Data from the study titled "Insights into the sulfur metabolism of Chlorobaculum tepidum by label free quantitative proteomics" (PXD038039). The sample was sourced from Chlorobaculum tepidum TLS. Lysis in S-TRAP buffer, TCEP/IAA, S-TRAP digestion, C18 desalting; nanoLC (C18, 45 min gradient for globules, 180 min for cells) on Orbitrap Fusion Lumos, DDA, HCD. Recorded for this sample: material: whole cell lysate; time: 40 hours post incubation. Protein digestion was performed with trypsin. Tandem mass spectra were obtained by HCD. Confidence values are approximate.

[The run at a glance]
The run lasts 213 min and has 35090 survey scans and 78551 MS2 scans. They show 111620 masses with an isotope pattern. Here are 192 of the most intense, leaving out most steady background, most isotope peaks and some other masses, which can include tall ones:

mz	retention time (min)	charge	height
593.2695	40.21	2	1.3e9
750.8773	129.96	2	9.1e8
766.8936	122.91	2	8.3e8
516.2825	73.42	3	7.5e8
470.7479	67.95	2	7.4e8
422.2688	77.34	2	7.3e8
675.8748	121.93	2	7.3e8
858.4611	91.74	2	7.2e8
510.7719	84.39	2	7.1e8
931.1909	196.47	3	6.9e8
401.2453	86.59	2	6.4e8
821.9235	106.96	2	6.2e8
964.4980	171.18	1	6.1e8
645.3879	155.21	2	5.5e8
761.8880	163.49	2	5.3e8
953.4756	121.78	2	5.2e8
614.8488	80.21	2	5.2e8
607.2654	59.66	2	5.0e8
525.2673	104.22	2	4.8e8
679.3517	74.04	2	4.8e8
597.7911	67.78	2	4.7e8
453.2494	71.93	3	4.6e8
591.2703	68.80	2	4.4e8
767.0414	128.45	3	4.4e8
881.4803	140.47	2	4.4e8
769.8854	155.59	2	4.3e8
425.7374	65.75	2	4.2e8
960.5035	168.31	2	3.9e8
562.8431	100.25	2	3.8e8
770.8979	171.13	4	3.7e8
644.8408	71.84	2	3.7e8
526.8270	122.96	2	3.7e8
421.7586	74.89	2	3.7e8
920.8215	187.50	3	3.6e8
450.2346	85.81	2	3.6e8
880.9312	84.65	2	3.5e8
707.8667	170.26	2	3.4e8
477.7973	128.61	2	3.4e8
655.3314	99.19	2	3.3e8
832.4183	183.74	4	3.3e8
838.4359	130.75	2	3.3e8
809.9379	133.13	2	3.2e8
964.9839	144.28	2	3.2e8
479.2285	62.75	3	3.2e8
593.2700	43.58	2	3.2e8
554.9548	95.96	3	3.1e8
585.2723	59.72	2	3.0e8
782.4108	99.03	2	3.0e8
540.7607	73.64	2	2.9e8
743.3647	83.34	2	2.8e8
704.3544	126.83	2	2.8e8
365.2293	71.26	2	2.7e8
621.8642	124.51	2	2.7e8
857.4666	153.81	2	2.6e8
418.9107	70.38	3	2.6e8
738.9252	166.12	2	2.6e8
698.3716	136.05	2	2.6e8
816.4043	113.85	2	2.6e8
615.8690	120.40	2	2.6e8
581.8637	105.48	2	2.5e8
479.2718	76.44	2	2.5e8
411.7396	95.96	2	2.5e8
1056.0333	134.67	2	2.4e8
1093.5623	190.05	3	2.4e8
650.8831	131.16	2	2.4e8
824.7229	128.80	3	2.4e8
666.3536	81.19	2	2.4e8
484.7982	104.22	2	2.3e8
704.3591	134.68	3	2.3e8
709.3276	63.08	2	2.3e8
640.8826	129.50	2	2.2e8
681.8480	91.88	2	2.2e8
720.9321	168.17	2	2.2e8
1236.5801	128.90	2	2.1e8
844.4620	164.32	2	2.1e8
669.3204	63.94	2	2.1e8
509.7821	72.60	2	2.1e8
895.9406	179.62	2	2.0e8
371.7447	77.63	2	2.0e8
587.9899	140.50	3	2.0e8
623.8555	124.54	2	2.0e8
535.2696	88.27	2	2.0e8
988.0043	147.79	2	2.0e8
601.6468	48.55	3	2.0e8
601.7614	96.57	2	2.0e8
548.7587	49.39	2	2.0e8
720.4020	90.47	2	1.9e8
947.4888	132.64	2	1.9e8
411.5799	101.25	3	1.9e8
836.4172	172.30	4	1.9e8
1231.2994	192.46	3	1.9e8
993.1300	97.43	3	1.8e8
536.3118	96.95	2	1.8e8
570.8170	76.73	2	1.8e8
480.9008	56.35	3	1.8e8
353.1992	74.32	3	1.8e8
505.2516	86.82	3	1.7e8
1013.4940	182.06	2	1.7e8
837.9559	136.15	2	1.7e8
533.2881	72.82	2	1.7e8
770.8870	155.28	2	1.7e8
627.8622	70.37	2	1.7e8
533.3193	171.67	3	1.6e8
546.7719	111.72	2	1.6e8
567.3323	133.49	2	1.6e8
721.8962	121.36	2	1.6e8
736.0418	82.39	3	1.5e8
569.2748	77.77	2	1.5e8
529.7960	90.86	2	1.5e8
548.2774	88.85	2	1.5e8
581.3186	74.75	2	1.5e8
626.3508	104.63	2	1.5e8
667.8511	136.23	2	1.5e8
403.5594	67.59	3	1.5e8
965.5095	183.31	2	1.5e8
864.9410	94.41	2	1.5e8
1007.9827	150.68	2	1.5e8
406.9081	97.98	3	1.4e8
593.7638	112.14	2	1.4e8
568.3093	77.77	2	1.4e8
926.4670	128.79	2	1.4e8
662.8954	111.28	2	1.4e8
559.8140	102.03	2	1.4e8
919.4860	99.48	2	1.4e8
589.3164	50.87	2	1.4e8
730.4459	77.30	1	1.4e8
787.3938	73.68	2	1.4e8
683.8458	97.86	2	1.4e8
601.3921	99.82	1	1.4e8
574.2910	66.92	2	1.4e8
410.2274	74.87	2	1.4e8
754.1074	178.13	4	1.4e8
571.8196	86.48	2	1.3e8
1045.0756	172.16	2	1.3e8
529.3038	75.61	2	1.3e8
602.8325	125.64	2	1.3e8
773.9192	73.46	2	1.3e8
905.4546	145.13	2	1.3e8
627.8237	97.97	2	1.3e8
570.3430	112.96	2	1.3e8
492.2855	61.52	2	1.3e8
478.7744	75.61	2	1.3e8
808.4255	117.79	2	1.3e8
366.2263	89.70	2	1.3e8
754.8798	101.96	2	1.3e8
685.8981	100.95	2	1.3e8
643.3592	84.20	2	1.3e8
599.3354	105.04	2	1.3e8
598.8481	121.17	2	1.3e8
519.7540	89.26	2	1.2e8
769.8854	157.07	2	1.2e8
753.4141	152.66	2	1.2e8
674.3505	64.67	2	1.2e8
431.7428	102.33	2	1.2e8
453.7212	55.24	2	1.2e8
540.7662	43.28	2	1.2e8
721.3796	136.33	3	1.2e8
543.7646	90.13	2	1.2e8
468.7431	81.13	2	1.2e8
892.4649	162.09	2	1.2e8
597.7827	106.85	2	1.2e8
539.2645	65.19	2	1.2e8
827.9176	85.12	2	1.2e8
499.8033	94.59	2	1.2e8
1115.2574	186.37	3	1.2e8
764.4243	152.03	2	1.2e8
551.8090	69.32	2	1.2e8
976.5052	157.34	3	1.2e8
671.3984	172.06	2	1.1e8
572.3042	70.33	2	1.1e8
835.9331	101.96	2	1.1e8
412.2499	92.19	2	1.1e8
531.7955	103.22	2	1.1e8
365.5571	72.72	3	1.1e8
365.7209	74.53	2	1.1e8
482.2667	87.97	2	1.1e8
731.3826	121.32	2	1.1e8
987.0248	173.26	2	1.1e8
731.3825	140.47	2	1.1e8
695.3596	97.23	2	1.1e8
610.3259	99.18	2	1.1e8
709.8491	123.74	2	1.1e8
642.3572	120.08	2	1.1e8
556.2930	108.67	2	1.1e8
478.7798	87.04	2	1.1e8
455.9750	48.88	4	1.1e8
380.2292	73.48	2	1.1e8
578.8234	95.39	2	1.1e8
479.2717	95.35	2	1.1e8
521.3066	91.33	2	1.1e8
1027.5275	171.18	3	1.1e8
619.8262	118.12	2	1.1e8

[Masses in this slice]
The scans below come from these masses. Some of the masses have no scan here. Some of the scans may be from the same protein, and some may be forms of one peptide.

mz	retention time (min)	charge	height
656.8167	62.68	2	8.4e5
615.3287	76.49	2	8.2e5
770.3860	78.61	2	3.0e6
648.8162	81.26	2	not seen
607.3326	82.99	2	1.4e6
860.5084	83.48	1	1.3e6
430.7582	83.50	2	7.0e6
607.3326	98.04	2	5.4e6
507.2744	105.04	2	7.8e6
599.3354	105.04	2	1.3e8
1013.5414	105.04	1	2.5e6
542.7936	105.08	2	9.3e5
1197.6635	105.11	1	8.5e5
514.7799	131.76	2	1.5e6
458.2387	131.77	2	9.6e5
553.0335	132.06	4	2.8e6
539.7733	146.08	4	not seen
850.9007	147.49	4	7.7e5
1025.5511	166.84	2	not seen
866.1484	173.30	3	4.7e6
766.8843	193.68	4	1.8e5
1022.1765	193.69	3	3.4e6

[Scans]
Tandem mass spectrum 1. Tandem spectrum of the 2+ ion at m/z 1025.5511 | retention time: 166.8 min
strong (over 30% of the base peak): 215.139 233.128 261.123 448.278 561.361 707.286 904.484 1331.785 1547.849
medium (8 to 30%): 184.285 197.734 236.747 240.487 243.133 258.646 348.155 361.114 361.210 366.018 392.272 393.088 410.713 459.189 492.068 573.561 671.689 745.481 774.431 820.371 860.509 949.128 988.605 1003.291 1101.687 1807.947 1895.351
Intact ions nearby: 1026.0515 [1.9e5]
Proposed peptides:
1. EIPYSETEIKDAIISTIK - 99%
Peaks accounted for: 215.139 = a2, 233.128 = int PY-CO, 243.133 = b2, 261.123 = int PY, 348.155 = int PYS, 448.278 = y4, 561.361 = y5, 707.286 = int PYSETE, 745.481 = y7, 774.431 = y14 2+, 820.371 = b7, 860.509 = y8, 904.484 = y16 2+, 988.605 = y9, 1101.687 = y10, 1331.785 = y12, 1547.849 = y14

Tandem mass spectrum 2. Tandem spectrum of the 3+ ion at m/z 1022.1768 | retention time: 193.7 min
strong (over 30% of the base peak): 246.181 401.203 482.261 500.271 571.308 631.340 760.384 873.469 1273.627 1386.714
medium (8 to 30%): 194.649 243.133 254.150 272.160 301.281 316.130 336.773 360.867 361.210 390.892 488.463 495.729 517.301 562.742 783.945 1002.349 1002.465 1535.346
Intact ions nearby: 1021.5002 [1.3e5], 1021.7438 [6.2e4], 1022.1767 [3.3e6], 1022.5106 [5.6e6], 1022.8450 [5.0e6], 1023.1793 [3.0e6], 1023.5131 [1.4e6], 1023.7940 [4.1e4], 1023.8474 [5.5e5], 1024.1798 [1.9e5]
Proposed peptides:
1. ASIEVAIATWEWGTYLGEDVLENGVDVK - 90%
Peaks accounted for: 243.133 = int IE, 246.181 = y2, 254.150 = b3-H2O, 272.160 = b3, 316.130 = int WE, 361.210 = y3, 401.203 = b4, 482.261 = b5-H2O, 500.271 = b5, 517.301 = y5, 571.308 = b6, 631.340 = y6, 760.384 = y7, 873.469 = y8, 1273.627 = y12, 1386.714 = y13

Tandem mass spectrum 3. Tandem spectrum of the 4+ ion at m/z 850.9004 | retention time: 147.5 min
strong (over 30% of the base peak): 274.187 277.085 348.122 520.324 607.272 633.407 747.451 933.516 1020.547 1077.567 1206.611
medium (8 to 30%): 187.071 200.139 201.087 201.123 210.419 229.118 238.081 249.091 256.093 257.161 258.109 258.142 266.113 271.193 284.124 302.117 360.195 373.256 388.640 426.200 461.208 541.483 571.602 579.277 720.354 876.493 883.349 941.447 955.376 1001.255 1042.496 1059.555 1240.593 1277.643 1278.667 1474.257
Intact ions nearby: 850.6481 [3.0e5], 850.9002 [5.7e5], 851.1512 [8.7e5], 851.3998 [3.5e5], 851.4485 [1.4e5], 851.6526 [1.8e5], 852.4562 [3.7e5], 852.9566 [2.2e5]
Proposed peptides:
1. M(ox)EALSDGYAEGLALDHNGYVAEGSGENIFVVR at M+1 - 80%
2. M(ox)EALSDGYAEGLALDHN(deam)GYVAEGSGENIFVVR - 10%
Deamidation and a 13C precursor both add about 1 Da.
Peaks accounted for (best match): 187.071 = int EG, 201.087 = int EA, 201.123 = int LS, 229.118 = int LD, 249.091 = a2, 257.161 = y2-NH3, 258.109 = int AEG, 274.187 = y2, 277.085 = b2, 284.124 = b3-CH4SO, 348.122 = b3, 373.256 = y3, 461.208 = b4, 520.324 = y4, 633.407 = y5, 747.451 = y6, 876.493 = y7, 883.349 = b8, 933.516 = y8, 1020.547 = y9, 1059.555 = y10-H2O, 1077.567 = y10, 1206.611 = y11, 1277.643 = y12

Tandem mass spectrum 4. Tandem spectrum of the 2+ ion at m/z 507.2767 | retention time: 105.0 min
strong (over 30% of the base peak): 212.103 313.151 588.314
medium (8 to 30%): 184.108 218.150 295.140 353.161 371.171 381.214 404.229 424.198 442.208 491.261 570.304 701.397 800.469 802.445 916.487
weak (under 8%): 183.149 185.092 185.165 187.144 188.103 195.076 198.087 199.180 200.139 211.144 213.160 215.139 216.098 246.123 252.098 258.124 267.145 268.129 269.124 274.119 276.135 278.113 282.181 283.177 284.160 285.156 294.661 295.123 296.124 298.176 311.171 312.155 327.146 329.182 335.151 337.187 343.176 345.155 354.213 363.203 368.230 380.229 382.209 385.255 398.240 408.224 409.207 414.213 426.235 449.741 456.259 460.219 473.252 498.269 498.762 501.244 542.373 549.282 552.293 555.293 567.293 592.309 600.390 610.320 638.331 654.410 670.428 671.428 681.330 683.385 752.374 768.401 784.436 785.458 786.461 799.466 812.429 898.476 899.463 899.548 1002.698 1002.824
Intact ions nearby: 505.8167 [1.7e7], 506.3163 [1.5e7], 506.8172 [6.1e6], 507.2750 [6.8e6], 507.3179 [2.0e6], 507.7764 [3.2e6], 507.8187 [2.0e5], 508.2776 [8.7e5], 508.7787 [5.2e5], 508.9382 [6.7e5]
Proposed peptides:
1. PNTLPSWAK - 99%
Peaks accounted for: 183.149 = int LP-CO, 184.108 = a2, 185.092 = int PS, 187.144 = int TL-CO, 188.103 = int NT-CO, 195.076 = b2-NH3, 198.087 = int NT-H2O, 200.139 = y2-H2O, 211.144 = int LP, 212.103 = b2, 215.139 = int TL, 216.098 = int NT, 218.150 = y2, 246.123 = int SW-CO, 258.124 = int WA, 274.119 = int SW, 285.156 = a3, 294.661 = y5 2+, 295.140 = b3-H2O, 296.124 = b3-NH3, 298.176 = int LPS, 311.171 = int NTL-H2O, 313.151 = b3, 327.146 = int SWA-H2O, 329.182 = int NTL, 345.155 = int SWA, 353.161 = int PSW-H2O, 371.171 = int PSW, 398.240 = a4, 404.229 = y3, 408.224 = b4-H2O, 409.207 = b4-NH3, 426.235 = b4, 442.208 = int PSWA, 449.741 = y8-H2O 2+, 473.252 = y4-H2O, 491.261 = y4, 498.269 = precursor-H2O 2+, 498.762 = precursor-NH3 2+, 570.304 = y5-H2O, 588.314 = y5, 592.309 = b6-H2O, 610.320 = b6, 683.385 = y6-H2O, 701.397 = y6, 784.436 = y7-H2O, 802.445 = y7, 898.476 = y8-H2O, 899.463 = y8-NH3, 916.487 = y8

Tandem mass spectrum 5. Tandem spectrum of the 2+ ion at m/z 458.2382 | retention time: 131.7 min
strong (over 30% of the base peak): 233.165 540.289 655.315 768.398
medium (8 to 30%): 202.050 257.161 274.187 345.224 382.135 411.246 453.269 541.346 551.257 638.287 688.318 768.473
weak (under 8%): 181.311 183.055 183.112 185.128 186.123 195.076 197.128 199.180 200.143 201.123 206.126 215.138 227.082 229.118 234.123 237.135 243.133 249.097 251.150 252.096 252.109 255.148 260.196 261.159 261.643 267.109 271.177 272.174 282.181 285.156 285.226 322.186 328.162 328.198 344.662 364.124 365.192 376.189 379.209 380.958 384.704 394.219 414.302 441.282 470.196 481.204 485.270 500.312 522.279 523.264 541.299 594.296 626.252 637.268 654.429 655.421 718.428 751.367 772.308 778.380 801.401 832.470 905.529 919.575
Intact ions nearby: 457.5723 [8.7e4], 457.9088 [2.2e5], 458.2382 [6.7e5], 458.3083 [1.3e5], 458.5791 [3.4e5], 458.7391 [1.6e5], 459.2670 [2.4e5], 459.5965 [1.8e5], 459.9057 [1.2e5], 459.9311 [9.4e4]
Proposed peptides:
1. FLDEHVR - 98%
Peaks accounted for: 201.123 = int LD-CO, 229.118 = int LD, 233.165 = a2, 237.135 = int HV, 249.097 = int EH-H2O, 257.161 = y2-NH3, 261.159 = b2, 261.643 = y4-H2O 2+, 267.109 = int EH, 274.187 = y2, 328.162 = y5 2+, 364.124 = int DEH-H2O, 376.189 = b3, 382.135 = int DEH, 384.704 = y6 2+, 394.219 = y3-NH3, 411.246 = y3, 481.204 = int DEHV, 522.279 = y4-H2O, 523.264 = y4-NH3, 540.289 = y4, 638.287 = y5-NH3, 655.315 = y5, 751.367 = y6-NH3, 768.398 = y6

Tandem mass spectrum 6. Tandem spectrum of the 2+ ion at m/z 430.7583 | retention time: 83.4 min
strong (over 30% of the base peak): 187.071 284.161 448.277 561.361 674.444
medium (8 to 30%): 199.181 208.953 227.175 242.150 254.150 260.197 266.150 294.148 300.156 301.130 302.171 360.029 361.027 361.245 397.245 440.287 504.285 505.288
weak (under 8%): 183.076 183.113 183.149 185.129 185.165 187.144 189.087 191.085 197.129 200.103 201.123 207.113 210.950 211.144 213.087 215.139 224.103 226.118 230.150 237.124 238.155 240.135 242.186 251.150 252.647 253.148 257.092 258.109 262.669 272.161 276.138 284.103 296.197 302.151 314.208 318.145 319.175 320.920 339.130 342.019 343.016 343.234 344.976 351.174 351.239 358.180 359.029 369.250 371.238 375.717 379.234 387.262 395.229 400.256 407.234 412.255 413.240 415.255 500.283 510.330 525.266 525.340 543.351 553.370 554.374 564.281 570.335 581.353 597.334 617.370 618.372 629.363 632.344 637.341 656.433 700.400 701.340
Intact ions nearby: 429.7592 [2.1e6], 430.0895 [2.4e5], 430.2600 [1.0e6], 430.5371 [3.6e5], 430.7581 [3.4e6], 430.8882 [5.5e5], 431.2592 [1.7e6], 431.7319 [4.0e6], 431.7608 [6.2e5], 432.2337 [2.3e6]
Proposed peptides:
1. DAIISTIK - 99%
Peaks accounted for: 183.113 = int IS-H2O, 185.129 = int AI, 187.071 = b2, 187.144 = int TI-CO, 189.087 = int ST, 197.129 = int TI-H2O, 199.181 = int II-CO, 201.123 = int IS, 215.139 = int TI, 227.175 = int II, 242.186 = y2-H2O, 260.197 = y2, 272.161 = a3, 284.161 = int IST-H2O, 296.197 = int IIS-H2O, 300.156 = b3, 302.171 = int IST, 314.208 = int IIS, 343.234 = y3-H2O, 361.245 = y3, 395.229 = b4-H2O, 413.240 = b4, 415.255 = int IIST, 448.277 = y4, 543.351 = y5-H2O, 561.361 = y5, 656.433 = y6-H2O, 674.444 = y6

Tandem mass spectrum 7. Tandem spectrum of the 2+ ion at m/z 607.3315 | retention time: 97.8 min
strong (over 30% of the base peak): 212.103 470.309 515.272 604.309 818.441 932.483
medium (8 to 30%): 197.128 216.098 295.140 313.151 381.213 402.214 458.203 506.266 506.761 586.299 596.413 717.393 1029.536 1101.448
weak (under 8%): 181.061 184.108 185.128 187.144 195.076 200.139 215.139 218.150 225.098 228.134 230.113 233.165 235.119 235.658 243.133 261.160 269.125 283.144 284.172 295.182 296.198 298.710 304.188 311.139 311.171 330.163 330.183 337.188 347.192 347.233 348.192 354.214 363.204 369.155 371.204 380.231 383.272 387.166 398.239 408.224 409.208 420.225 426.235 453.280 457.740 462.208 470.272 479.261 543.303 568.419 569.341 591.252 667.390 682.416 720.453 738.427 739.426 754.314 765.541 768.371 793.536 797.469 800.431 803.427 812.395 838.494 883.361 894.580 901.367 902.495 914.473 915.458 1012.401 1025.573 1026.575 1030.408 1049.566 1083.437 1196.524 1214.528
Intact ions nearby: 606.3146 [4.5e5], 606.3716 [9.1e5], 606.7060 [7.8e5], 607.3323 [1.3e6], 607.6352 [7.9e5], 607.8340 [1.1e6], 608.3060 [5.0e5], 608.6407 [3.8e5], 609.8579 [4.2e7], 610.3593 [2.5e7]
Proposed peptides:
1. LAPNTLPSW(ox)AK - 75%
Peaks accounted for: 184.108 = int PN-CO, 185.128 = b2, 187.144 = int TL-CO, 197.128 = int TL-H2O, 200.139 = y2-H2O, 212.103 = int PN, 215.139 = int TL, 216.098 = int NT, 218.150 = y2, 295.140 = int PNT-H2O, 313.151 = int PNT, 369.155 = int PSW(ox)-H2O, 387.166 = int PSW(ox), 402.214 = y3-H2O, 420.225 = y3, 426.235 = int PNTL, 457.740 = y8-H2O 2+, 458.203 = int PSW(ox)A, 479.261 = b5-H2O, 506.266 = y9-H2O 2+, 506.761 = y9-NH3 2+, 515.272 = y9 2+, 586.299 = y5-H2O, 604.309 = y5, 717.393 = y6, 800.431 = y7-H2O, 818.441 = y7, 914.473 = y8-H2O, 915.458 = y8-NH3, 932.483 = y8, 1029.536 = y9

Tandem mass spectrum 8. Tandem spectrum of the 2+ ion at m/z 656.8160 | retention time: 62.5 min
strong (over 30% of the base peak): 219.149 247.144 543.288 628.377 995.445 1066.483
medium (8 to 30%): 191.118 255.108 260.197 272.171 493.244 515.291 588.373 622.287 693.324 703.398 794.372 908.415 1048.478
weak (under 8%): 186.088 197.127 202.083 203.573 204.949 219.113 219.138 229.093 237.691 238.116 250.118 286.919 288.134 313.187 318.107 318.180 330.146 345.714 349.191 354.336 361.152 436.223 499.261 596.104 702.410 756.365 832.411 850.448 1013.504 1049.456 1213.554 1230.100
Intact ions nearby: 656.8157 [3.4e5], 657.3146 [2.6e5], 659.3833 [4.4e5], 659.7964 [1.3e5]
Proposed peptides:
1. AGGNYM(ox)N(deam)SQLIK - 75%
Peaks accounted for: 186.088 = b3, 260.197 = y2, 588.373 = y5, 703.398 = y6, 832.411 = y7-H2O, 850.448 = y7, 1013.504 = y8

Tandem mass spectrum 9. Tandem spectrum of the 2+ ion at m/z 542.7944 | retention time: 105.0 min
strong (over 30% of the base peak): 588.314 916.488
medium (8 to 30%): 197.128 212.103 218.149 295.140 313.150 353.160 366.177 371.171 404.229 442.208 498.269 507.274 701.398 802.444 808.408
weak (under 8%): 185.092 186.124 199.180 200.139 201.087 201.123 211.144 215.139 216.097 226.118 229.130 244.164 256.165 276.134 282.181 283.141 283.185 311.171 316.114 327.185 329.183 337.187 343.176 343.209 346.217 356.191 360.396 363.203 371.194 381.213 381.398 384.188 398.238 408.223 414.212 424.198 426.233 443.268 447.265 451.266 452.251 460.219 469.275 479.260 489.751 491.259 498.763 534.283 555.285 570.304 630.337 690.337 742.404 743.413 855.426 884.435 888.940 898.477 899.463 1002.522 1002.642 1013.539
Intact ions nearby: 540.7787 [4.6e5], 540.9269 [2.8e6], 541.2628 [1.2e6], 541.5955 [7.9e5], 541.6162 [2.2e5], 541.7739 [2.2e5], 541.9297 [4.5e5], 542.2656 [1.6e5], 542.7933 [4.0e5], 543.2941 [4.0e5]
Compared with scan 4, this peptide measures about 71.04 Da heavier. Recurring here: scan 4's y2, y3, y4, y5, y6, y7 and y8. Shifted by that mass: that scan's b2 to 283.141 (b3 here), b3 to 384.188 (b4 here).
Proposed peptides:
1. APNTLPSWAK - 99%
Peaks accounted for: 185.092 = int PS, 197.128 = int TL-H2O, 200.139 = y2-H2O, 201.123 = y2-NH3, 211.144 = int LP, 212.103 = int PN, 215.139 = int TL, 216.097 = int NT, 218.149 = y2, 283.141 = b3, 295.140 = int PNT-H2O, 311.171 = int NTL-H2O, 313.150 = int PNT, 329.183 = int NTL, 353.160 = int PSW-H2O, 356.191 = a4, 366.177 = b4-H2O, 371.171 = int PSW, 384.188 = b4, 404.229 = y3, 426.233 = int PNTL, 442.208 = int PSWA, 479.260 = b5-H2O, 491.259 = y4, 498.269 = y9-H2O 2+, 498.763 = y9-NH3 2+, 507.274 = y9 2+, 534.283 = precursor-NH3 2+, 570.304 = y5-H2O, 588.314 = y5, 701.398 = y6, 802.444 = y7, 898.477 = y8-H2O, 899.463 = y8-NH3, 916.488 = y8, 1013.539 = y9

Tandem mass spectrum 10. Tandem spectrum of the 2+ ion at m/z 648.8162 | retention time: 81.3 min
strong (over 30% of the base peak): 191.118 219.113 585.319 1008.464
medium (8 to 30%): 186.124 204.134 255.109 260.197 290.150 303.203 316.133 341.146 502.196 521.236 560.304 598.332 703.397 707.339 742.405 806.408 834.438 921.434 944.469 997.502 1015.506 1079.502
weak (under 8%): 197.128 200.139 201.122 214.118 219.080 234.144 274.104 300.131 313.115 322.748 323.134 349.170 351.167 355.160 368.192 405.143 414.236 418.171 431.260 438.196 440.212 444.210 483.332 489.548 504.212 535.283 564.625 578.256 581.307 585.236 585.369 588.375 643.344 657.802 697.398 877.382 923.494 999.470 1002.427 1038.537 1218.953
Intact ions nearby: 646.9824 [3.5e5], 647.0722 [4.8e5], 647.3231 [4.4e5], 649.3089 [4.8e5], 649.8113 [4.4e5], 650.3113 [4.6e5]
Proposed peptides:
1. AGGNYMN(deam)SQLIK - 85%
Peaks accounted for: 260.197 = y2, 300.131 = b4, 483.332 = y4-H2O, 588.375 = y5, 703.397 = y6, 834.438 = y7, 997.502 = y8

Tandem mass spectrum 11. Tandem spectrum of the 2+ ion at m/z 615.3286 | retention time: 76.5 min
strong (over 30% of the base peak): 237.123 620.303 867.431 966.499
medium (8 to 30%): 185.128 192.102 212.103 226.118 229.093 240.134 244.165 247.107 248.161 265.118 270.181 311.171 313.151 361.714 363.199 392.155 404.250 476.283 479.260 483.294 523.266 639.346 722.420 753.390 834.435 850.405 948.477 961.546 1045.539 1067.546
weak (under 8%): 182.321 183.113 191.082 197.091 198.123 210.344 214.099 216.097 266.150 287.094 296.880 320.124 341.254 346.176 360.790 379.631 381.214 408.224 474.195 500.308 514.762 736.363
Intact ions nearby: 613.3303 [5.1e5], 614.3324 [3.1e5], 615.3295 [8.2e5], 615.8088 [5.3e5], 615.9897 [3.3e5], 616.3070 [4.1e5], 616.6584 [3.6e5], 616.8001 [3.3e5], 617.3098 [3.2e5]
Proposed peptides:
1. LAPNTLPSW(diox)AK - 35%
Peaks accounted for: 185.128 = b2, 479.260 = b5-H2O, 523.266 = y9 2+, 620.303 = y5, 834.435 = y7, 948.477 = y8, 1045.539 = y9

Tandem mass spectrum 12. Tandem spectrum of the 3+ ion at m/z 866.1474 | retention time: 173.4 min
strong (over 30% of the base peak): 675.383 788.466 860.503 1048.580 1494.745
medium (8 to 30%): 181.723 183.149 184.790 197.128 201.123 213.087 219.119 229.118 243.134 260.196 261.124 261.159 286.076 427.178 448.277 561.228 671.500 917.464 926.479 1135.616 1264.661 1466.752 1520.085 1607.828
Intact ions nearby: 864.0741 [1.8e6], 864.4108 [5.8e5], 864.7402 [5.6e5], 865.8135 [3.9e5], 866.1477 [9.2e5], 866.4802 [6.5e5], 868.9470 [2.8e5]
Proposed peptides:
1. IYRIEIPYSETEIKDAIISTIK at M+1 - 90%
Peaks accounted for: 201.123 = int IS, 243.134 = int IE, 260.196 = y2, 261.124 = int PY, 448.277 = y4, 675.383 = b5, 788.466 = b6, 860.503 = y8, 917.464 = b15-NH3 2+, 1048.580 = b8, 1135.616 = b9, 1264.661 = b10, 1466.752 = a12, 1494.745 = b12, 1607.828 = b13

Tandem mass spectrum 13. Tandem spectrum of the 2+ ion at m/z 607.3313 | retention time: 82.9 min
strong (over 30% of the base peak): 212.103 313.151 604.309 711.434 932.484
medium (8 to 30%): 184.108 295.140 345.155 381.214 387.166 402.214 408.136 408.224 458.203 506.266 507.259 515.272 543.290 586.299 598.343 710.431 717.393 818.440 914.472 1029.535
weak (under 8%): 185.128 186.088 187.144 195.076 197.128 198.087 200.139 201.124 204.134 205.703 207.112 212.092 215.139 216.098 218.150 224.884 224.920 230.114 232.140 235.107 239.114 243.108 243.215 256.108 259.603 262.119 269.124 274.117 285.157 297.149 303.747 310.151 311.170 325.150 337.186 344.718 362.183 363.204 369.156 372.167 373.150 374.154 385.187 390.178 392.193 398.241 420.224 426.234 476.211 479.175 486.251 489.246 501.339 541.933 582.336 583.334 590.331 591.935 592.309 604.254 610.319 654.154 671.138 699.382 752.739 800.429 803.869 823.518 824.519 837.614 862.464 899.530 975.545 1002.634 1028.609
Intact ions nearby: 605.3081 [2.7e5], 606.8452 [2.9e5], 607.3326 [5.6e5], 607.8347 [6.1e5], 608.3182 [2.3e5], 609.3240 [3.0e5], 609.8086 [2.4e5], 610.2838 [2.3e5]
Proposed peptides:
1. LAPNTLPSW(ox)AK - 90%
Peaks accounted for: 185.128 = b2, 200.139 = y2-H2O, 201.124 = y2-NH3, 218.150 = y2, 295.140 = int PNT-H2O, 313.151 = int PNT, 369.156 = int PSW(ox)-H2O, 387.166 = int PSW(ox), 402.214 = y3-H2O, 420.224 = y3, 426.234 = int PNTL, 458.203 = int PSW(ox)A, 489.246 = y4-H2O, 506.266 = y9-H2O 2+, 507.259 = y4, 515.272 = y9 2+, 586.299 = y5-H2O, 604.309 = y5, 610.319 = int PNTLPS, 699.382 = y6-H2O, 717.393 = y6, 800.429 = y7-H2O, 818.440 = y7, 914.472 = y8-H2O, 932.484 = y8, 1029.535 = y9

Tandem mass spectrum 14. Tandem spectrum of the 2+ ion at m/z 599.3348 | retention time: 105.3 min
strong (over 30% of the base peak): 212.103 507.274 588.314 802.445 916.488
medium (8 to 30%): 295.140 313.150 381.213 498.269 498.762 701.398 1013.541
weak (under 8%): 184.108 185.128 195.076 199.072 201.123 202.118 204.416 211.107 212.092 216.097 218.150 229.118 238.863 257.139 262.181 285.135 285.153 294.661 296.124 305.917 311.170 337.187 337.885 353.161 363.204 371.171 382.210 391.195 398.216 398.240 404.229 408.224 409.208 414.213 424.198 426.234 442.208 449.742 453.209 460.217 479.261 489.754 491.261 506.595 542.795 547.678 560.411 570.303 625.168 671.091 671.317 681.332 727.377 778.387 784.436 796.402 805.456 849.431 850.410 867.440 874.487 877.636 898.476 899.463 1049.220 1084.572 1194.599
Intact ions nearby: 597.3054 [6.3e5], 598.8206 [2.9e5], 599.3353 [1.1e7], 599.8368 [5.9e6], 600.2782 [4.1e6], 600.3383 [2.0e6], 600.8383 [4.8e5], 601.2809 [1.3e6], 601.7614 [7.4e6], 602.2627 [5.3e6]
Compared with scan 13, this peptide measures about 15.99 Da lighter. Shared peaks include scan 13's b2 and y2. Moved by the same mass: scan 13's y3 to 404.229, y4 to 491.261, y5 to 588.314, y6 to 701.398, y7 to 802.445.
Proposed peptides:
1. LAPNTLPSWAK - 99%
Peaks accounted for: 184.108 = int PN-CO, 185.128 = b2, 201.123 = y2-NH3, 212.103 = int PN, 216.097 = int NT, 218.150 = y2, 294.661 = y5 2+, 295.140 = int PNT-H2O, 313.150 = int PNT, 353.161 = int PSW-H2O, 371.171 = int PSW, 404.229 = y3, 426.234 = int PNTL, 442.208 = int PSWA, 449.742 = y8-H2O 2+, 479.261 = b5-H2O, 491.261 = y4, 498.269 = y9-H2O 2+, 498.762 = y9-NH3 2+, 507.274 = y9 2+, 542.795 = y10 2+, 570.303 = y5-H2O, 588.314 = y5, 701.398 = y6, 784.436 = y7-H2O, 802.445 = y7, 898.476 = y8-H2O, 899.463 = y8-NH3, 916.488 = y8, 1013.541 = y9, 1084.572 = y10

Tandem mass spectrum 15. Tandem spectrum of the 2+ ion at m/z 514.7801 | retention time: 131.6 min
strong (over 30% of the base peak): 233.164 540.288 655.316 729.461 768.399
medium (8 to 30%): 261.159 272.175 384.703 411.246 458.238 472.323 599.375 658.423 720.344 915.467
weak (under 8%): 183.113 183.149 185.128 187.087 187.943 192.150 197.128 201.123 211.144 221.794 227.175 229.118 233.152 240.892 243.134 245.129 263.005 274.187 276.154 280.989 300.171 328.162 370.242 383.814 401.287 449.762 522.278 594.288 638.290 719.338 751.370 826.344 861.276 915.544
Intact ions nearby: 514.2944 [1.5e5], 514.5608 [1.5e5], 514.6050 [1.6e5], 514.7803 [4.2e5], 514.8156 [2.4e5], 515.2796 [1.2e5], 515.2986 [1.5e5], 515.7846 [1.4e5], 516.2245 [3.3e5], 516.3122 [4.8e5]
Compared with scan 5, the neutral mass is about 113.08 Da heavier. The two peak together, so the shorter may have broken off the longer in the ion source. Recurring here: scan 5's y2, y3, y4, y5, y5 2+, y6 and y6 2+.
Proposed peptides:
1. LFLDEHVR - 99%
Peaks accounted for: 201.123 = int LD-CO, 229.118 = int LD, 233.164 = a2, 261.159 = b2, 274.187 = y2, 328.162 = y5 2+, 384.703 = y6 2+, 411.246 = y3, 458.238 = y7 2+, 522.278 = y4-H2O, 540.288 = y4, 638.290 = y5-NH3, 655.316 = y5, 751.370 = y6-NH3, 768.399 = y6, 915.467 = y7

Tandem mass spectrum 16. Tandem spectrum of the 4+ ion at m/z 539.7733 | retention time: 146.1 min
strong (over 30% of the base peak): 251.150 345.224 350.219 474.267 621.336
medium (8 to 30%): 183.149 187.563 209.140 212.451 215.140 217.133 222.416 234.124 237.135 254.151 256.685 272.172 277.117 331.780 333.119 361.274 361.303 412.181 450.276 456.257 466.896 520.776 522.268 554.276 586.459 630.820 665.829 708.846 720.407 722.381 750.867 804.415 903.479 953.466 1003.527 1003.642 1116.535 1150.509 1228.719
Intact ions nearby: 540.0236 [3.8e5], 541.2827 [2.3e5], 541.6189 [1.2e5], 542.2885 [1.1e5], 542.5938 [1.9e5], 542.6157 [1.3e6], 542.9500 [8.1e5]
Proposed peptides:
1. IHVMSHVVHYGSSTFEGIR - 99%
Peaks accounted for: 209.140 = int HV-CO, 237.135 = int HV, 251.150 = b2, 277.117 = int FE, 345.224 = y3, 350.219 = b3, 456.257 = y4-H2O, 474.267 = y4, 520.776 = b9 2+, 621.336 = y5, 630.820 = b11 2+, 708.846 = b13-H2O 2+, 722.381 = y6, 804.415 = b7, 903.479 = b8, 953.466 = y9, 1116.535 = y10

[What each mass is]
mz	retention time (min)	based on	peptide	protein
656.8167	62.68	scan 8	AGGNYM(ox)N(deam)SQLIK (uncertain)	ilvE, if the peptide is right
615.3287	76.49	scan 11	LAPNTLPSW(diox)AK (only a guess)	ilvE, if the peptide is right
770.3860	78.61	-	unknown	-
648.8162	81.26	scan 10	AGGNYMN(deam)SQLIK	ilvE
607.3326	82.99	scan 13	LAPNTLPSW(ox)AK	ilvE
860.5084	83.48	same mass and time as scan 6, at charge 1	DAIISTIK	ilvE
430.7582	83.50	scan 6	DAIISTIK	ilvE
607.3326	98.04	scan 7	LAPNTLPSW(ox)AK (uncertain)	ilvE, if the peptide is right
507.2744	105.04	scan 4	PNTLPSWAK	ilvE
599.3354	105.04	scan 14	LAPNTLPSWAK	ilvE
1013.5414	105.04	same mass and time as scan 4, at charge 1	PNTLPSWAK	ilvE
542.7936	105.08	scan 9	APNTLPSWAK	ilvE
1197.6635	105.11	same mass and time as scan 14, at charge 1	LAPNTLPSWAK	ilvE
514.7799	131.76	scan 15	LFLDEHVR	ilvE
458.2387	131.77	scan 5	FLDEHVR	ilvE
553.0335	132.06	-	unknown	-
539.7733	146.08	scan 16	IHVMSHVVHYGSSTFEGIR	ilvE
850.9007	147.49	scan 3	M(ox)EALSDGYAEGLALDHNGYVAEGSGENIFVVR at M+1 (uncertain)	ilvE
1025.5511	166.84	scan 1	EIPYSETEIKDAIISTIK	ilvE
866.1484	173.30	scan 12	IYRIEIPYSETEIKDAIISTIK at M+1	ilvE
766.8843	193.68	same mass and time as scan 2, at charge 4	ASIEVAIATWEWGTYLGEDVLENGVDVK	ilvE
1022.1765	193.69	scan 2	ASIEVAIATWEWGTYLGEDVLENGVDVK	ilvE

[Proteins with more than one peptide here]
- Scans 1, 2, 3, 4, 5, 6, 9, 10, 12, 13, 14, 15 and 16: 12 peptides of Branched-chain-amino-acid aminotransferase (ilvE, Q8KC21). These scans cover residues 21-39, 50-57, 65-86, 113-140 and 147-201 of its 303 residues. Scans 7, 8 and 11 may belong here too.